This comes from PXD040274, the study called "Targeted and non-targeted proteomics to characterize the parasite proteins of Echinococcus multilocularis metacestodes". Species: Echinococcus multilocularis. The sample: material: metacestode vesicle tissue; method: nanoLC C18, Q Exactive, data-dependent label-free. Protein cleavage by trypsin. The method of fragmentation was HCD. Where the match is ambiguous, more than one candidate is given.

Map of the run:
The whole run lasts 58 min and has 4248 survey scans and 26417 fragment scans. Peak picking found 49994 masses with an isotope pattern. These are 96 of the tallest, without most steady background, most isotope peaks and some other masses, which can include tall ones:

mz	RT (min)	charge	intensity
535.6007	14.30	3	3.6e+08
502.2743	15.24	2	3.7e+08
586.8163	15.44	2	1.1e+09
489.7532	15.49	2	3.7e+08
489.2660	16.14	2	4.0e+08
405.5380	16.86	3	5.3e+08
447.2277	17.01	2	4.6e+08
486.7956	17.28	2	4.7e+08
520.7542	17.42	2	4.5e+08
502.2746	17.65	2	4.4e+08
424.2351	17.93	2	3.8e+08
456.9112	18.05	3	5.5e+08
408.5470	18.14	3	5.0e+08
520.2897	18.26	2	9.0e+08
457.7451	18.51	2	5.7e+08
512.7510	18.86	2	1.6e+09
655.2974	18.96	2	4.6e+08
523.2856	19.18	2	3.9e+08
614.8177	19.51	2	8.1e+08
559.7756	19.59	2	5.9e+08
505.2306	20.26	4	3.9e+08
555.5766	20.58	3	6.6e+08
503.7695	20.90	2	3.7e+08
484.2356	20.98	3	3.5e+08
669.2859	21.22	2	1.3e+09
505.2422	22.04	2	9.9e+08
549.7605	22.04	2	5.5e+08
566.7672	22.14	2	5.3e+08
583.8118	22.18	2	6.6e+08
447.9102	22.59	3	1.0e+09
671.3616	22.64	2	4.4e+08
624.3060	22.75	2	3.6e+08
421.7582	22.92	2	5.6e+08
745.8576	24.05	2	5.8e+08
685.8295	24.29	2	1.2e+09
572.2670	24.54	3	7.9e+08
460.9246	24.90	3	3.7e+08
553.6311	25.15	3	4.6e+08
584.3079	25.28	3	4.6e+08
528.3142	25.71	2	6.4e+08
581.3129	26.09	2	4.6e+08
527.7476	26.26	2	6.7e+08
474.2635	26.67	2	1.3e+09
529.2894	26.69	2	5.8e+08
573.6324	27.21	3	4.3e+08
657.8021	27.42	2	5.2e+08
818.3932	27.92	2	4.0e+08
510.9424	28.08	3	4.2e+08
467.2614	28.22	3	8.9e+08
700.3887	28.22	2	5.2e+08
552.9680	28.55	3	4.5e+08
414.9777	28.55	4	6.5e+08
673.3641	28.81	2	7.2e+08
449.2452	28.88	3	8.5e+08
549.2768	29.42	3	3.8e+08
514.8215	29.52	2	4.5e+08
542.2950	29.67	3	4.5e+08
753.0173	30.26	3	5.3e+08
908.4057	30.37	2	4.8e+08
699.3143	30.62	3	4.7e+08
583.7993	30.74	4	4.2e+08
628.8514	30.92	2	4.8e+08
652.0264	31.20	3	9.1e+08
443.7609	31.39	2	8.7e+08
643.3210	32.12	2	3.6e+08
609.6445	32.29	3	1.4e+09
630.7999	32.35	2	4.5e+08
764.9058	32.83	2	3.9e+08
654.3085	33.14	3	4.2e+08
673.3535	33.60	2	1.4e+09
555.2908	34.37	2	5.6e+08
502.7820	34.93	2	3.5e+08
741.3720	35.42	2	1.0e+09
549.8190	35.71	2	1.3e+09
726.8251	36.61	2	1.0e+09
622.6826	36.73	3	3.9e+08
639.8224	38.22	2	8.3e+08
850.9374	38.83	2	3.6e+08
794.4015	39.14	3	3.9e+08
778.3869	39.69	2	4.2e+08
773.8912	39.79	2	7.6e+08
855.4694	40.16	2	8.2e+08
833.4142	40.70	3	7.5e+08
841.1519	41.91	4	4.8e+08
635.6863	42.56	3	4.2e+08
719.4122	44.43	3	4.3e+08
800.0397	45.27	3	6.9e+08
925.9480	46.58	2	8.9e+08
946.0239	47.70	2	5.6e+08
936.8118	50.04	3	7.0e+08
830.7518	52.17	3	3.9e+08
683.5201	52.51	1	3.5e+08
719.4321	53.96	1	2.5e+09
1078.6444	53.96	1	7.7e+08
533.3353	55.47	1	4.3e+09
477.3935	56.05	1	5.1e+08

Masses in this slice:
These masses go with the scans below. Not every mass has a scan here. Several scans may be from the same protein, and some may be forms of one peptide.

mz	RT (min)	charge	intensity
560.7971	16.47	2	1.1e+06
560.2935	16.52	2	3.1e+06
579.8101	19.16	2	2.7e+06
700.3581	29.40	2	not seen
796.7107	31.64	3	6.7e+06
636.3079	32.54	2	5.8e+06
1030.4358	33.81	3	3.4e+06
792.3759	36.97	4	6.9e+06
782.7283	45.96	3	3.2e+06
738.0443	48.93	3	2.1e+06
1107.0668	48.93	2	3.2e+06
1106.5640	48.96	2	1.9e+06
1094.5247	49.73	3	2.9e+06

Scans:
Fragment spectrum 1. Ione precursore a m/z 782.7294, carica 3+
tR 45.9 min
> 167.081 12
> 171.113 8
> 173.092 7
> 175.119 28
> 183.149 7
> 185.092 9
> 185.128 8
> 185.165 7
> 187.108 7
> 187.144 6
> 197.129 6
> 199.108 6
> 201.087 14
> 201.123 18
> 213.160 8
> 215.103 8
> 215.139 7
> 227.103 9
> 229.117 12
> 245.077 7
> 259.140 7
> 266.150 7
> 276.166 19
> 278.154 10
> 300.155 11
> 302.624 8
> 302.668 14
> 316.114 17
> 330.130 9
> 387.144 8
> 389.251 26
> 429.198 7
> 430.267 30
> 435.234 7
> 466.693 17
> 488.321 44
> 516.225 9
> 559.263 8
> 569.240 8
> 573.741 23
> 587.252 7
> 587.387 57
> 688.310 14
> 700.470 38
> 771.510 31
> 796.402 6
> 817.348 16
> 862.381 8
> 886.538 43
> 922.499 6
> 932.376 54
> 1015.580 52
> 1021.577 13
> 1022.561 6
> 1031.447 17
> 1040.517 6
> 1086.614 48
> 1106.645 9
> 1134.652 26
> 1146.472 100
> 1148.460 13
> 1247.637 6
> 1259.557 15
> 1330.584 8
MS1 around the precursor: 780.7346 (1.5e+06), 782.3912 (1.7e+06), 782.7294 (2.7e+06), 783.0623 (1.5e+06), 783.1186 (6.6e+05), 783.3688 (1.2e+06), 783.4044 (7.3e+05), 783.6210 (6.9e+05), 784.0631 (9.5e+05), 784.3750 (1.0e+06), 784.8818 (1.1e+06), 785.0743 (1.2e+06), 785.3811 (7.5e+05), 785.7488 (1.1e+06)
Top hit: IRC(+57.02)EEEDVDIAEDALVVLTR via the M+1 peak (confidence 99%)
Identified fragments: 175.119 (y_1+), 276.166 (y_2+), 389.251 (y_3+), 488.321 (y_4+), 587.387 (y_5+), 700.470 (y_6+), 771.510 (y_7+), 886.538 (y_8+), 1015.580 (y_9+), 1086.614 (y_10+), 559.263 (b_4+), 688.310 (b_5+), 817.348 (b_6+), 932.376 (b_7+), 466.693 (b_7++), 1031.447 (b_8+), 516.225 (b_8++), 1146.472 (b_9+), 573.741 (b_9++), 1259.557 (b_10+), 1330.584 (b_11+), 259.140 (y_2-NH3+), 173.092 (internal-AE-CO), 185.128 (internal-IA), 185.165 (internal-LV-CO), 187.108 (internal-DV-CO), 187.144 (internal-LT-CO), 197.129 (internal-LT-H2O), 201.087 (internal-AE), 201.123 (internal-DI-CO), 213.160 (internal-LV), 215.103 (internal-DV), 215.139 (internal-LT), 229.117 (internal-DI), 245.077 (internal-ED), 300.155 (internal-DIA), 316.114 (internal-AED), 330.130 (internal-DVD), 429.198 (internal-DIAE)

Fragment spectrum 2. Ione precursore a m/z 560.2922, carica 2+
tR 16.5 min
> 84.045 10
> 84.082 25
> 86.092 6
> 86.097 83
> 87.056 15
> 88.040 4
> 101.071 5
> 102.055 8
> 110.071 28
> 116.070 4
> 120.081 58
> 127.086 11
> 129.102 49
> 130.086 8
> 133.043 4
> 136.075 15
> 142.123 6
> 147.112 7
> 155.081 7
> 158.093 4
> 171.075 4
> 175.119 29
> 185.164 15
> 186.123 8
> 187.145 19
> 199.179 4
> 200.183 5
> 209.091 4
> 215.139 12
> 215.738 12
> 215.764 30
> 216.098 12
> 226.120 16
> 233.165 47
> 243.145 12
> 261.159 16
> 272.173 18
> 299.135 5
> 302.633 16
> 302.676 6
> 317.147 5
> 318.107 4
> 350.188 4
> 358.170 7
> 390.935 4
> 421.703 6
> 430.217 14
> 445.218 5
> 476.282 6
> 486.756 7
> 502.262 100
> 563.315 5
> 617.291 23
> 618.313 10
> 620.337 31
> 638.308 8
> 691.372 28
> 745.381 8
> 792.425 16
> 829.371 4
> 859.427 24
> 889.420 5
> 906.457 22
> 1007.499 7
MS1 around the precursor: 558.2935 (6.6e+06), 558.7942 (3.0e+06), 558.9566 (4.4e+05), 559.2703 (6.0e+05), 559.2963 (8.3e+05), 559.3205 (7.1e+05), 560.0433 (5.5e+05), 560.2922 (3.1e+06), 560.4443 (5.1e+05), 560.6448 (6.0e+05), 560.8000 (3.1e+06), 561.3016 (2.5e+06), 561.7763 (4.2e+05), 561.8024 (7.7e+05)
Top hit: FLNKDPTER (confidence 99%)
Identified fragments: 175.119 (y_1+), 502.262 (y_4+), 617.291 (y_5+), 745.381 (y_6+), 859.427 (y_7+), 430.217 (y_7++), 486.756 (y_8++), 261.159 (b_2+), 158.093 (y_1-NH3+), 421.703 (y_7-NH3++), 243.145 (b_2-H2O+), 358.170 (b_3-NH3+), 233.165 (a_2+), 84.045 (imm(E-H2O)), 84.082 (imm(K-NH3)), 86.097 (imm(L/I)), 87.056 (imm(N)), 88.040 (imm(D)), 102.055 (imm(E)), 120.081 (imm(F))

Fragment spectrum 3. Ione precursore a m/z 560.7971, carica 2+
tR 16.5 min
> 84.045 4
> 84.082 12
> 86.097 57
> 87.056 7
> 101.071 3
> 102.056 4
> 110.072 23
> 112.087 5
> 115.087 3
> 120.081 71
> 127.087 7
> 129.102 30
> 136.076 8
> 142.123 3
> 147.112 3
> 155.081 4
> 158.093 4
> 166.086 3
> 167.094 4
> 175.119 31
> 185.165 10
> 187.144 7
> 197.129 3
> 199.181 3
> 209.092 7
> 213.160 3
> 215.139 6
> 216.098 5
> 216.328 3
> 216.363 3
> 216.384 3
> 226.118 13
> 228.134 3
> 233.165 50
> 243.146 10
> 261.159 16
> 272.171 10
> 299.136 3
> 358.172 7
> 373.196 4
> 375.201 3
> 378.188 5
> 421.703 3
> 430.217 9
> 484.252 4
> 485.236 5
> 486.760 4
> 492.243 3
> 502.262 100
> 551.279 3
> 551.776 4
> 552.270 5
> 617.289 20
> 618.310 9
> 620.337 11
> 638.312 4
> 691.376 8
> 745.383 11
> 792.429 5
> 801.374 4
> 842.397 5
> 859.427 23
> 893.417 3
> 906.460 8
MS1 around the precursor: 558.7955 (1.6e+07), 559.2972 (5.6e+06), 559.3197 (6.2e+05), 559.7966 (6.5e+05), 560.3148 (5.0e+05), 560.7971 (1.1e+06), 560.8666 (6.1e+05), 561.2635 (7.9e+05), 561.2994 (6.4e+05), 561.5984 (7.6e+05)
Top hit: FLNKDPTER via the M+1 peak (confidence 99%)
Identified fragments: 175.119 (y_1+), 502.262 (y_4+), 617.289 (y_5+), 745.383 (y_6+), 373.196 (y_6++), 859.427 (y_7+), 430.217 (y_7++), 486.760 (y_8++), 261.159 (b_2+), 375.201 (b_3+), 158.093 (y_1-NH3+), 484.252 (y_4-H2O+), 485.236 (y_4-NH3+), 842.397 (y_7-NH3+), 421.703 (y_7-NH3++), 358.172 (b_3-NH3+), 233.165 (a_2+), 551.776 (prec-NH3++), 228.134 (internal-LN), 243.146 (internal-NK), 84.045 (imm(E-H2O)), 84.082 (imm(K-NH3)), 86.097 (imm(L/I)), 87.056 (imm(N)), 102.056 (imm(E)), 112.087 (imm(R-NH3)), 120.081 (imm(F))

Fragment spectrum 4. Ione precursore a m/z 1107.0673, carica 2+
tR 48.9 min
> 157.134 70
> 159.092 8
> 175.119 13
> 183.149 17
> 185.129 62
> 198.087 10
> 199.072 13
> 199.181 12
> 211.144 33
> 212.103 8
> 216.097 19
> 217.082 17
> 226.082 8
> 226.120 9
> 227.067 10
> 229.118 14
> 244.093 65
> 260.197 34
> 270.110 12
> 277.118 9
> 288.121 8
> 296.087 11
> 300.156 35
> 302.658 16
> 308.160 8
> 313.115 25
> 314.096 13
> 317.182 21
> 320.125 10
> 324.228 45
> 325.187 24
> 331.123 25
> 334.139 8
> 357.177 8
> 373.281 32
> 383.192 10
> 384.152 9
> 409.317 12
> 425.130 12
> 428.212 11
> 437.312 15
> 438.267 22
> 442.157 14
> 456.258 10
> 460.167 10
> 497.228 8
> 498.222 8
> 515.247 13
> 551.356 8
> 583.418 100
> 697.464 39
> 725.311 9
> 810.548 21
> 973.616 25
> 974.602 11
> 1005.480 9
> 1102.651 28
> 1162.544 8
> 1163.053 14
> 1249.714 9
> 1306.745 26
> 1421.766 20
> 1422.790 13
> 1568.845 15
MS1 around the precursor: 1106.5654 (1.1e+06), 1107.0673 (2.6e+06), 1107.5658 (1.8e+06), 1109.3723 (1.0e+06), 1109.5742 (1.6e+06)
Top hit: AIDQSEFDGFEYLNPLLIK via the M+1 peak (confidence 99%)
Identified fragments: 260.197 (y_2+), 373.281 (y_3+), 583.418 (y_5+), 697.464 (y_6+), 810.548 (y_7+), 973.616 (y_8+), 1102.651 (y_9+), 1249.714 (y_10+), 1306.745 (y_11+), 1421.766 (y_12+), 1568.845 (y_13+), 185.129 (b_2+), 300.156 (b_3+), 428.212 (b_4+), 515.247 (b_5+), 498.222 (b_5-NH3+), 157.134 (a_2+), 183.149 (internal-PL-CO), 198.087 (internal-QS-H2O), 199.072 (internal-SE-H2O), 211.144 (internal-PL), 212.103 (internal-NP), 216.097 (internal-QS), 217.082 (internal-SE), 229.118 (internal-ID), 244.093 (internal-DQ), 277.118 (internal-EF), 313.115 (internal-DQS-H2O), 320.125 (internal-FDG), 324.228 (internal-PLL), 325.187 (internal-LNP), 331.123 (internal-DQS), 334.139 (internal-GFE), 357.177 (internal-IDQ), 437.312 (internal-PLLI), 460.167 (internal-DQSE)

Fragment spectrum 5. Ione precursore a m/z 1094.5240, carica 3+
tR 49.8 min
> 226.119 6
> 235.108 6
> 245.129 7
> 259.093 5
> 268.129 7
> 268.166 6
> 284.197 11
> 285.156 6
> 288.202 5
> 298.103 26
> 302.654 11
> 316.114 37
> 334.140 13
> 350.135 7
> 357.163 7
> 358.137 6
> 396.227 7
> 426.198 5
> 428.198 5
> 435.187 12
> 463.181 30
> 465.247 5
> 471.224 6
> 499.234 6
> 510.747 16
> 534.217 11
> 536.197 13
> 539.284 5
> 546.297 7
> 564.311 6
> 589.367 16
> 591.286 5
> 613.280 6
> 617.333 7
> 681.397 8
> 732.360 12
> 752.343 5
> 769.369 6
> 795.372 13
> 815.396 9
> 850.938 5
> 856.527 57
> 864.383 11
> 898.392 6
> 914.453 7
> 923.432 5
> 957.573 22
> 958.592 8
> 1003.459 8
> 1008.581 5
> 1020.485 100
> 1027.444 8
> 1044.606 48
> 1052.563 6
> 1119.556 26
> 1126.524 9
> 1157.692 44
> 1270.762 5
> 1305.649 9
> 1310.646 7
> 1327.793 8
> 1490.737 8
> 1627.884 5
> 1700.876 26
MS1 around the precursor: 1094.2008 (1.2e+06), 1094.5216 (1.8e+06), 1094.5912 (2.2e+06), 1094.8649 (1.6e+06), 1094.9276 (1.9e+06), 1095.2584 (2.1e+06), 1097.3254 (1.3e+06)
Top hit: LGC(+57.02)APNSNFADIQN(+0.98)QPFFASIDWVALEQK (confidence 15%); LGC(+57.02)APNSN(+0.98)FADIQNQPFFASIDWVALEQK (confidence 10%); VISDLRDQLNASGGDADGMSSQYVDENLRR (confidence 5%)
Identified fragments under the best match: 499.234 (b_5+), 613.280 (b_6+)

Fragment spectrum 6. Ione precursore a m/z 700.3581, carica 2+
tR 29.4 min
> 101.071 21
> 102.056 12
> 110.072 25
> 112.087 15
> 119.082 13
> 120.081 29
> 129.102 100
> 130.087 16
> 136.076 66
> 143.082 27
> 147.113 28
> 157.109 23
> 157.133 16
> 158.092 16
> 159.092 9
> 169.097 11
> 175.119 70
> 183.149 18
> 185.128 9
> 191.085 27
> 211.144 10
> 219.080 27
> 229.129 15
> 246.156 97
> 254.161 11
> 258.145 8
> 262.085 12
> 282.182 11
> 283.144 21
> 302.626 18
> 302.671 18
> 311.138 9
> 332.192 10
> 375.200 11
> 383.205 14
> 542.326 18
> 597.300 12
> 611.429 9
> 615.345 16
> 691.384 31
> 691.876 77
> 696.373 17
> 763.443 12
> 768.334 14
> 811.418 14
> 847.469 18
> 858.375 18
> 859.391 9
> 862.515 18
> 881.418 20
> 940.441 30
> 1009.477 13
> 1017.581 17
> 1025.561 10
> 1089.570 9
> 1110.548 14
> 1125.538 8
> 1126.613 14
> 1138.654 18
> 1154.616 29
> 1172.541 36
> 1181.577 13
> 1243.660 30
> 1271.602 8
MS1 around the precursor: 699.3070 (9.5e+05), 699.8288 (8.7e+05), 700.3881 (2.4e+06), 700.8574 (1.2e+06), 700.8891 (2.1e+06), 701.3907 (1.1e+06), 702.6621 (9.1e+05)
Top hit: KVYQLFMDEAR (confidence 99%)
Identified fragments: 175.119 (y_1+), 246.156 (y_2+), 375.200 (y_3+), 311.138 (y_5++), 768.334 (y_6+), 881.418 (y_7+), 1009.477 (y_8+), 1172.541 (y_9+), 1271.602 (y_10+), 157.109 (y_1-H2O+), 158.092 (y_1-NH3+), 229.129 (y_2-NH3+), 302.626 (y_5-NH3++), 211.144 (b_2-NH3+), 615.345 (b_5-NH3+), 101.071 (imm(Q)), 102.056 (imm(E)), 112.087 (imm(R-NH3)), 120.081 (imm(F)), 136.076 (imm(Y))
Probable second peptide in the scan: RPEGIPLVYEAR/2 at m/z 700.39, with 254.161 (b_2+), 383.205 (b_3+), 763.443 (b_7+), 847.469 (y_7+), 862.515 (b_8+), 1154.616 (b_10+), 1243.660 (y_11+)

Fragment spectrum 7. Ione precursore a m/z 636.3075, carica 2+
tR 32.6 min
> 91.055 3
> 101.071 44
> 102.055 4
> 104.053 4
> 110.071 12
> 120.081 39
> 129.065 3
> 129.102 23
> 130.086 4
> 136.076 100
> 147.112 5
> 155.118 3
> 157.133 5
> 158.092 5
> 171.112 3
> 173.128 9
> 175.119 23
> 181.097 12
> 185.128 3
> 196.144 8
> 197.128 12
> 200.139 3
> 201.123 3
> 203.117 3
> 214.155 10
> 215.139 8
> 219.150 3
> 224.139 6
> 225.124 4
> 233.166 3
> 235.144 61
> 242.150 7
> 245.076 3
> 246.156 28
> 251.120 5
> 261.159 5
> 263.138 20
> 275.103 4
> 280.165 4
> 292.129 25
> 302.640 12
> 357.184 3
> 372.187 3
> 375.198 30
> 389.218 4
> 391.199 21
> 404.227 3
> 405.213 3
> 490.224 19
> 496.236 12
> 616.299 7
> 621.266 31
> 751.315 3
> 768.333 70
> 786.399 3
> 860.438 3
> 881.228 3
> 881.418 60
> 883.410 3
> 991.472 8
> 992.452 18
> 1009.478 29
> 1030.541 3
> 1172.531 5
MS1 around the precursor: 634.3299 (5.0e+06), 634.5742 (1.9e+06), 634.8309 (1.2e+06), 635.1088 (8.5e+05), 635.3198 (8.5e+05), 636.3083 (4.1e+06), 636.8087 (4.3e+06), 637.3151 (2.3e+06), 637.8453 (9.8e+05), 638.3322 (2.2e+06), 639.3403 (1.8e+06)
Compared with scan 6, this peptide measures about 128.10 Da lighter. The peaks in common include that scan's y_1+, y_2+, y_3+, y_6+, y_7+, y_8+ and y_9+.
Top hit: VYQLFMDEAR (confidence 99%)
Identified fragments: 175.119 (y_1+), 246.156 (y_2+), 375.198 (y_3+), 490.224 (y_4+), 621.266 (y_5+), 768.333 (y_6+), 881.418 (y_7+), 1009.478 (y_8+), 1172.531 (y_9+), 263.138 (b_2+), 391.199 (b_3+), 158.092 (y_1-NH3+), 357.184 (y_3-H2O+), 751.315 (y_6-NH3+), 991.472 (y_8-H2O+), 992.452 (y_8-NH3+), 496.236 (y_8-H2O++), 235.144 (a_2+), 214.155 (internal-QL-CO), 233.166 (internal-LF-CO), 242.150 (internal-QL), 245.076 (internal-DE), 261.159 (internal-LF), 292.129 (internal-YQ), 389.218 (internal-QLF), 405.213 (internal-YQL), 101.071 (imm(Q)), 102.055 (imm(E)), 104.053 (imm(M)), 120.081 (imm(F)), 136.076 (imm(Y))

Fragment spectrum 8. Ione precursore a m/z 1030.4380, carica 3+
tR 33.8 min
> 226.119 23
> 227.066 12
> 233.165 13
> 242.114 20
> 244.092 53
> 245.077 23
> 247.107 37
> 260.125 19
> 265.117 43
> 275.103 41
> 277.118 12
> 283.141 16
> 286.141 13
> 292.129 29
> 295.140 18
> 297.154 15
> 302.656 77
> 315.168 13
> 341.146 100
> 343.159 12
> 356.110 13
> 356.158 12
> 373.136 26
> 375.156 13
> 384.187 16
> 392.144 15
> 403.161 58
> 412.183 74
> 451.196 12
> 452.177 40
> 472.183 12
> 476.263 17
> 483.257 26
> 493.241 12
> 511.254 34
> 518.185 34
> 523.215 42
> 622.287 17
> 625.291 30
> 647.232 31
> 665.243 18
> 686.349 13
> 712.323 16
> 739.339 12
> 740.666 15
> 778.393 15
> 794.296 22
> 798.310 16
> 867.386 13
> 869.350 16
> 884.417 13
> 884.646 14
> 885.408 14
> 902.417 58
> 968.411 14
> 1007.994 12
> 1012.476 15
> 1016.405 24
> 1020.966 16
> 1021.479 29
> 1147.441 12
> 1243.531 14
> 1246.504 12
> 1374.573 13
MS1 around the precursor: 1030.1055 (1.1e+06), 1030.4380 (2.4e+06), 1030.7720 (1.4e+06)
Top hit: EYQDEFMFNDQHSSEAVQPAGDAVNSTA via the M+2 peak (confidence 60%)
Identified fragments: 902.417 (y_10+), 665.243 (b_5+), 260.125 (y_3-H2O+), 375.156 (y_4-NH3+), 884.417 (y_10-H2O+), 885.408 (y_10-NH3+), 1012.476 (y_11-H2O+), 275.103 (b_2-H2O+), 403.161 (b_3-H2O+), 518.185 (b_4-H2O+), 647.232 (b_5-H2O+), 794.296 (b_6-H2O+), 265.117 (a_2+), 226.119 (internal-PAG), 244.092 (internal-AGD), 286.141 (internal-DAV), 297.154 (internal-QPA), 341.146 (internal-PAGD), 343.159 (internal-GDAV), 373.136 (internal-QDE), 392.144 (internal-DEF), 412.183 (internal-PAGDA), 511.254 (internal-PAGDAV)

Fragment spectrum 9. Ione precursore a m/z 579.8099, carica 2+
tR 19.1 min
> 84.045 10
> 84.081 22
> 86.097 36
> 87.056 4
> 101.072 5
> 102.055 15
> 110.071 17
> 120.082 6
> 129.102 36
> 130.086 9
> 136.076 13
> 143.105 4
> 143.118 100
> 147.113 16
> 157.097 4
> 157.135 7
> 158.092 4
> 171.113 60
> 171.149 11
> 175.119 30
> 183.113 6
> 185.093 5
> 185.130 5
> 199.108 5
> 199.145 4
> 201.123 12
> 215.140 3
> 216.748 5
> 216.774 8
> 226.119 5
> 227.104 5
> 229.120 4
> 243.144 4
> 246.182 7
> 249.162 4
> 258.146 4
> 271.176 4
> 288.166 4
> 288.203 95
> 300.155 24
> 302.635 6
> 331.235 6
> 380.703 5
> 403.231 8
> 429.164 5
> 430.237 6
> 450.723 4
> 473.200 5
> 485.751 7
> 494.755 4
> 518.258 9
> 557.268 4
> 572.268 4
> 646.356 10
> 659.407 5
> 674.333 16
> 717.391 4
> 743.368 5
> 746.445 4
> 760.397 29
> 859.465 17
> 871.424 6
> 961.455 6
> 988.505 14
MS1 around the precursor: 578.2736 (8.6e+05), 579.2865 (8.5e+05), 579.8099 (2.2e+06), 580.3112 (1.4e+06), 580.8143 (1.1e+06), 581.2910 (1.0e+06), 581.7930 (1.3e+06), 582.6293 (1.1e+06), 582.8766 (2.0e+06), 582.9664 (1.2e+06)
Top hit: GIEVNKDDIR (confidence 99%)
Identified fragments: 175.119 (y_1+), 288.203 (y_2+), 403.231 (y_3+), 518.258 (y_4+), 646.356 (y_5+), 760.397 (y_6+), 380.703 (y_6++), 859.465 (y_7+), 430.237 (y_7++), 988.505 (y_8+), 494.755 (y_8++), 171.113 (b_2+), 300.155 (b_3+), 871.424 (b_8+), 158.092 (y_1-NH3+), 271.176 (y_2-NH3+), 743.368 (y_6-NH3+), 485.751 (y_8-H2O++), 143.118 (a_2+), 201.123 (internal-EV-CO), 229.120 (internal-EV), 243.144 (internal-NK), 473.200 (internal-NKDD), 84.045 (imm(E-H2O)), 84.081 (imm(K-NH3)), 86.097 (imm(L/I)), 87.056 (imm(N)), 102.055 (imm(E))

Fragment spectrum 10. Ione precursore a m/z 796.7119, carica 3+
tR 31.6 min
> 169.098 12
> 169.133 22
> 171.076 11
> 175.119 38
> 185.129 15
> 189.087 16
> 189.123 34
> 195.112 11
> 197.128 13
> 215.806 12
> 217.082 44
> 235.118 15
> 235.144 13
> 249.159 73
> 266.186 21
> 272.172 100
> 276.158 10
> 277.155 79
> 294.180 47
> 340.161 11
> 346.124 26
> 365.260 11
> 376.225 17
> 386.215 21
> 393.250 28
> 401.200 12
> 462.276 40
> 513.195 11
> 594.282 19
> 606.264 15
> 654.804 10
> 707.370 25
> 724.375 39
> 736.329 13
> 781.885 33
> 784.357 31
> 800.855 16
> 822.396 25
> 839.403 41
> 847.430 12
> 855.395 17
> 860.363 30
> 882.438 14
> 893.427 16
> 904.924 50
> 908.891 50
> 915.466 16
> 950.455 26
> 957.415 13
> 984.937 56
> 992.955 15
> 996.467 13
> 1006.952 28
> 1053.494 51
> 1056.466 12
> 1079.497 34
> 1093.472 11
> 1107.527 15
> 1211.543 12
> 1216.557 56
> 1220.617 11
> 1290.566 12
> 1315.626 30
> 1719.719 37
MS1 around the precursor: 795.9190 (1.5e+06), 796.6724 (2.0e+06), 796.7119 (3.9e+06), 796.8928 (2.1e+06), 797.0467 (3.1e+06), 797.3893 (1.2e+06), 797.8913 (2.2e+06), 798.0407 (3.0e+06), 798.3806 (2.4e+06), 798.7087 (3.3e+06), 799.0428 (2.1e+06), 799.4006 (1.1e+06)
Top hit: unknown
A peptide near this m/z would explain some peaks: ALTDLEQDLGSSSTR/2 at m/z 796.89, with 175.119 (y_1+), 185.129 (b_2+), 401.200 (b_4+), 594.282 (y_6+), 707.370 (y_7+), 822.396 (y_8+), 950.455 (y_9+), 1079.497 (y_10+)

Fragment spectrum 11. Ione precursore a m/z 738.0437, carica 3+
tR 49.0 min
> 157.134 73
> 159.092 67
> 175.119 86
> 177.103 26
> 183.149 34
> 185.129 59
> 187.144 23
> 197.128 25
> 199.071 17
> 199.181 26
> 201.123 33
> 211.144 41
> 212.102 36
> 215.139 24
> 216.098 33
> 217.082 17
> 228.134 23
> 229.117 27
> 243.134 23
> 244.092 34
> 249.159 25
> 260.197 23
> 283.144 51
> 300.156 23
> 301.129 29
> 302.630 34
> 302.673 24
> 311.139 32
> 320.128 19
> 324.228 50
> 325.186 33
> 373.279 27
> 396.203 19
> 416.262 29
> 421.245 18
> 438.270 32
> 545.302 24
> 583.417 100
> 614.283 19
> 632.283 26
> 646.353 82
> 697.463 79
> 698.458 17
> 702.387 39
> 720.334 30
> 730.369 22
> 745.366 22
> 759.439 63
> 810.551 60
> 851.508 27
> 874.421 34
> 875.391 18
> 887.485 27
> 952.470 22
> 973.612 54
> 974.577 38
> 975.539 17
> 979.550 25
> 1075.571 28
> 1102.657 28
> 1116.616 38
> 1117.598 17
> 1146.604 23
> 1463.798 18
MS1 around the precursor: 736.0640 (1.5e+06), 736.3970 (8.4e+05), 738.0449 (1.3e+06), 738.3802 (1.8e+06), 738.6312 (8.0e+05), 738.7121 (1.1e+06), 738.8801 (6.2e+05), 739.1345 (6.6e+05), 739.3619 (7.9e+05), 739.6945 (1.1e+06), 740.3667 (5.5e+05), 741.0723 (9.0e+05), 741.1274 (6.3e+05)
Top hit: AIDQSEFDGFEYLNPLLIK (confidence 99%)
Identified fragments: 260.197 (y_2+), 373.279 (y_3+), 187.144 (y_3++), 583.417 (y_5+), 697.463 (y_6+), 810.551 (y_7+), 973.612 (y_8+), 1102.657 (y_9+), 185.129 (b_2+), 300.156 (b_3+), 702.387 (y_12-H2O++), 157.134 (a_2+), 324.228 (internal-PLL), 325.186 (internal-LNP), 438.270 (internal-LNPL)

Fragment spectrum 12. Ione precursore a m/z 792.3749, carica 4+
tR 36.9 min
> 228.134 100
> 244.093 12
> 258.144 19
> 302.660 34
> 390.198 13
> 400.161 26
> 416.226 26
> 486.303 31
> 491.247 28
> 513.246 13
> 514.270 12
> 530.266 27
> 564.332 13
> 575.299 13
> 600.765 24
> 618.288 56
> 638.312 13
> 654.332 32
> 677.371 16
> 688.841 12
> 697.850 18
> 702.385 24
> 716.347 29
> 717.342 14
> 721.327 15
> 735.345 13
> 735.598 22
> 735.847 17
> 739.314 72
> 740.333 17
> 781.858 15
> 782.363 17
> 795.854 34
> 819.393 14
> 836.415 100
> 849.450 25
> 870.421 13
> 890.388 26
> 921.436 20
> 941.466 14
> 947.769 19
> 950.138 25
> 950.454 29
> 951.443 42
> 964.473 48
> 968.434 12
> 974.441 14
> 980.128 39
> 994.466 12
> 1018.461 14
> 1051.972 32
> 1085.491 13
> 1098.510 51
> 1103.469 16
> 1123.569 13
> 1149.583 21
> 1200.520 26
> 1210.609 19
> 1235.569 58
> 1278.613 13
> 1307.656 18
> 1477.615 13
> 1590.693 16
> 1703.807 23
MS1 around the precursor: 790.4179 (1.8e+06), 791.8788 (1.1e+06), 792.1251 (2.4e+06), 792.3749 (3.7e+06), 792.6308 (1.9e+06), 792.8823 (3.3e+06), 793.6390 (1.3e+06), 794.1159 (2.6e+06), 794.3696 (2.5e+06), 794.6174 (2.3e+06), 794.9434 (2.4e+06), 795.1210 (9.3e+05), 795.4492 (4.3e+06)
Top hit: VQPPYRPEETDDYNLIHFDPTFTNEK via the M+1 peak (confidence 65%); VQPPYRPEETDDYN(+0.98)LIHFDPTFTNEK (confidence 25%)
Either deamidation, or the instrument picked a heavier isotope.
Identified fragments under the best match: 390.198 (y_3+), 491.247 (y_4+), 638.312 (y_5+), 836.415 (y_7+), 951.443 (y_8+), 1098.510 (y_9+), 1235.569 (y_10+), 618.288 (y_10++), 947.769 (y_23+++), 980.128 (y_24+++), 735.345 (y_24++++), 228.134 (b_2+), 1590.693 (b_13+), 795.854 (b_13++), 258.144 (y_2-H2O+), 819.393 (y_7-NH3+), 400.161 (internal-HFD), 513.246 (internal-IHFD), 735.598 (y_24++++ 13C), 735.847 (y_24++++ 13C2)

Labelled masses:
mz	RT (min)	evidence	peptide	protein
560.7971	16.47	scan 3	FLNKDPTER via the M+1 peak	protein kinase C (A0A068Y4V8)
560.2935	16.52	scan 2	FLNKDPTER	protein kinase C (A0A068Y4V8)
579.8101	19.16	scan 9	GIEVNKDDIR	RuvB-like helicase (A0A068Y0G5)
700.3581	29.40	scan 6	KVYQLFMDEAR	RuvB-like helicase (A0A068Y0G5)
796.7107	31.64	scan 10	no label	-
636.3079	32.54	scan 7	VYQLFMDEAR	RuvB-like helicase (A0A068Y0G5)
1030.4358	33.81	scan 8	EYQDEFMFNDQHSSEAVQPAGDAVNSTA via the M+2 peak (uncertain)	RuvB-like helicase (A0A068Y0G5), if the peptide is right
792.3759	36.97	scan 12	VQPPYRPEETDDYNLIHFDPTFTNEK via the M+1 peak (uncertain)	protein kinase C (A0A068Y4V8)
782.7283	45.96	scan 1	IRC(+57.02)EEEDVDIAEDALVVLTR via the M+1 peak	RuvB-like helicase (A0A068Y0G5)
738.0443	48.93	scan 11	AIDQSEFDGFEYLNPLLIK	protein kinase C (A0A068Y4V8)
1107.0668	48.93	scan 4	AIDQSEFDGFEYLNPLLIK via the M+1 peak	protein kinase C (A0A068Y4V8)
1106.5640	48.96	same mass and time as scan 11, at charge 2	AIDQSEFDGFEYLNPLLIK	protein kinase C (A0A068Y4V8)
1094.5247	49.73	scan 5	LGC(+57.02)APNSNFADIQN(+0.98)QPFFASIDWVALEQK (only a guess)	protein kinase C (A0A068Y4V8), if the peptide is right

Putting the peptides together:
- Scans 1, 6, 7 and 9: 4 peptides of RuvB-like helicase (EmuJ_000332300, A0A068Y0G5). These scans cover residues 373-392 and 418-438 of its 472 residues. Scan 8 may belong here too.
- Scans 2, 3, 4, 11 and 12: 3 peptides of protein kinase C (EmuJ_000455600, A0A068Y4V8). These scans cover residues 447-455, 486-511 and 524-542 of its 547 residues. Scan 5 may belong here too.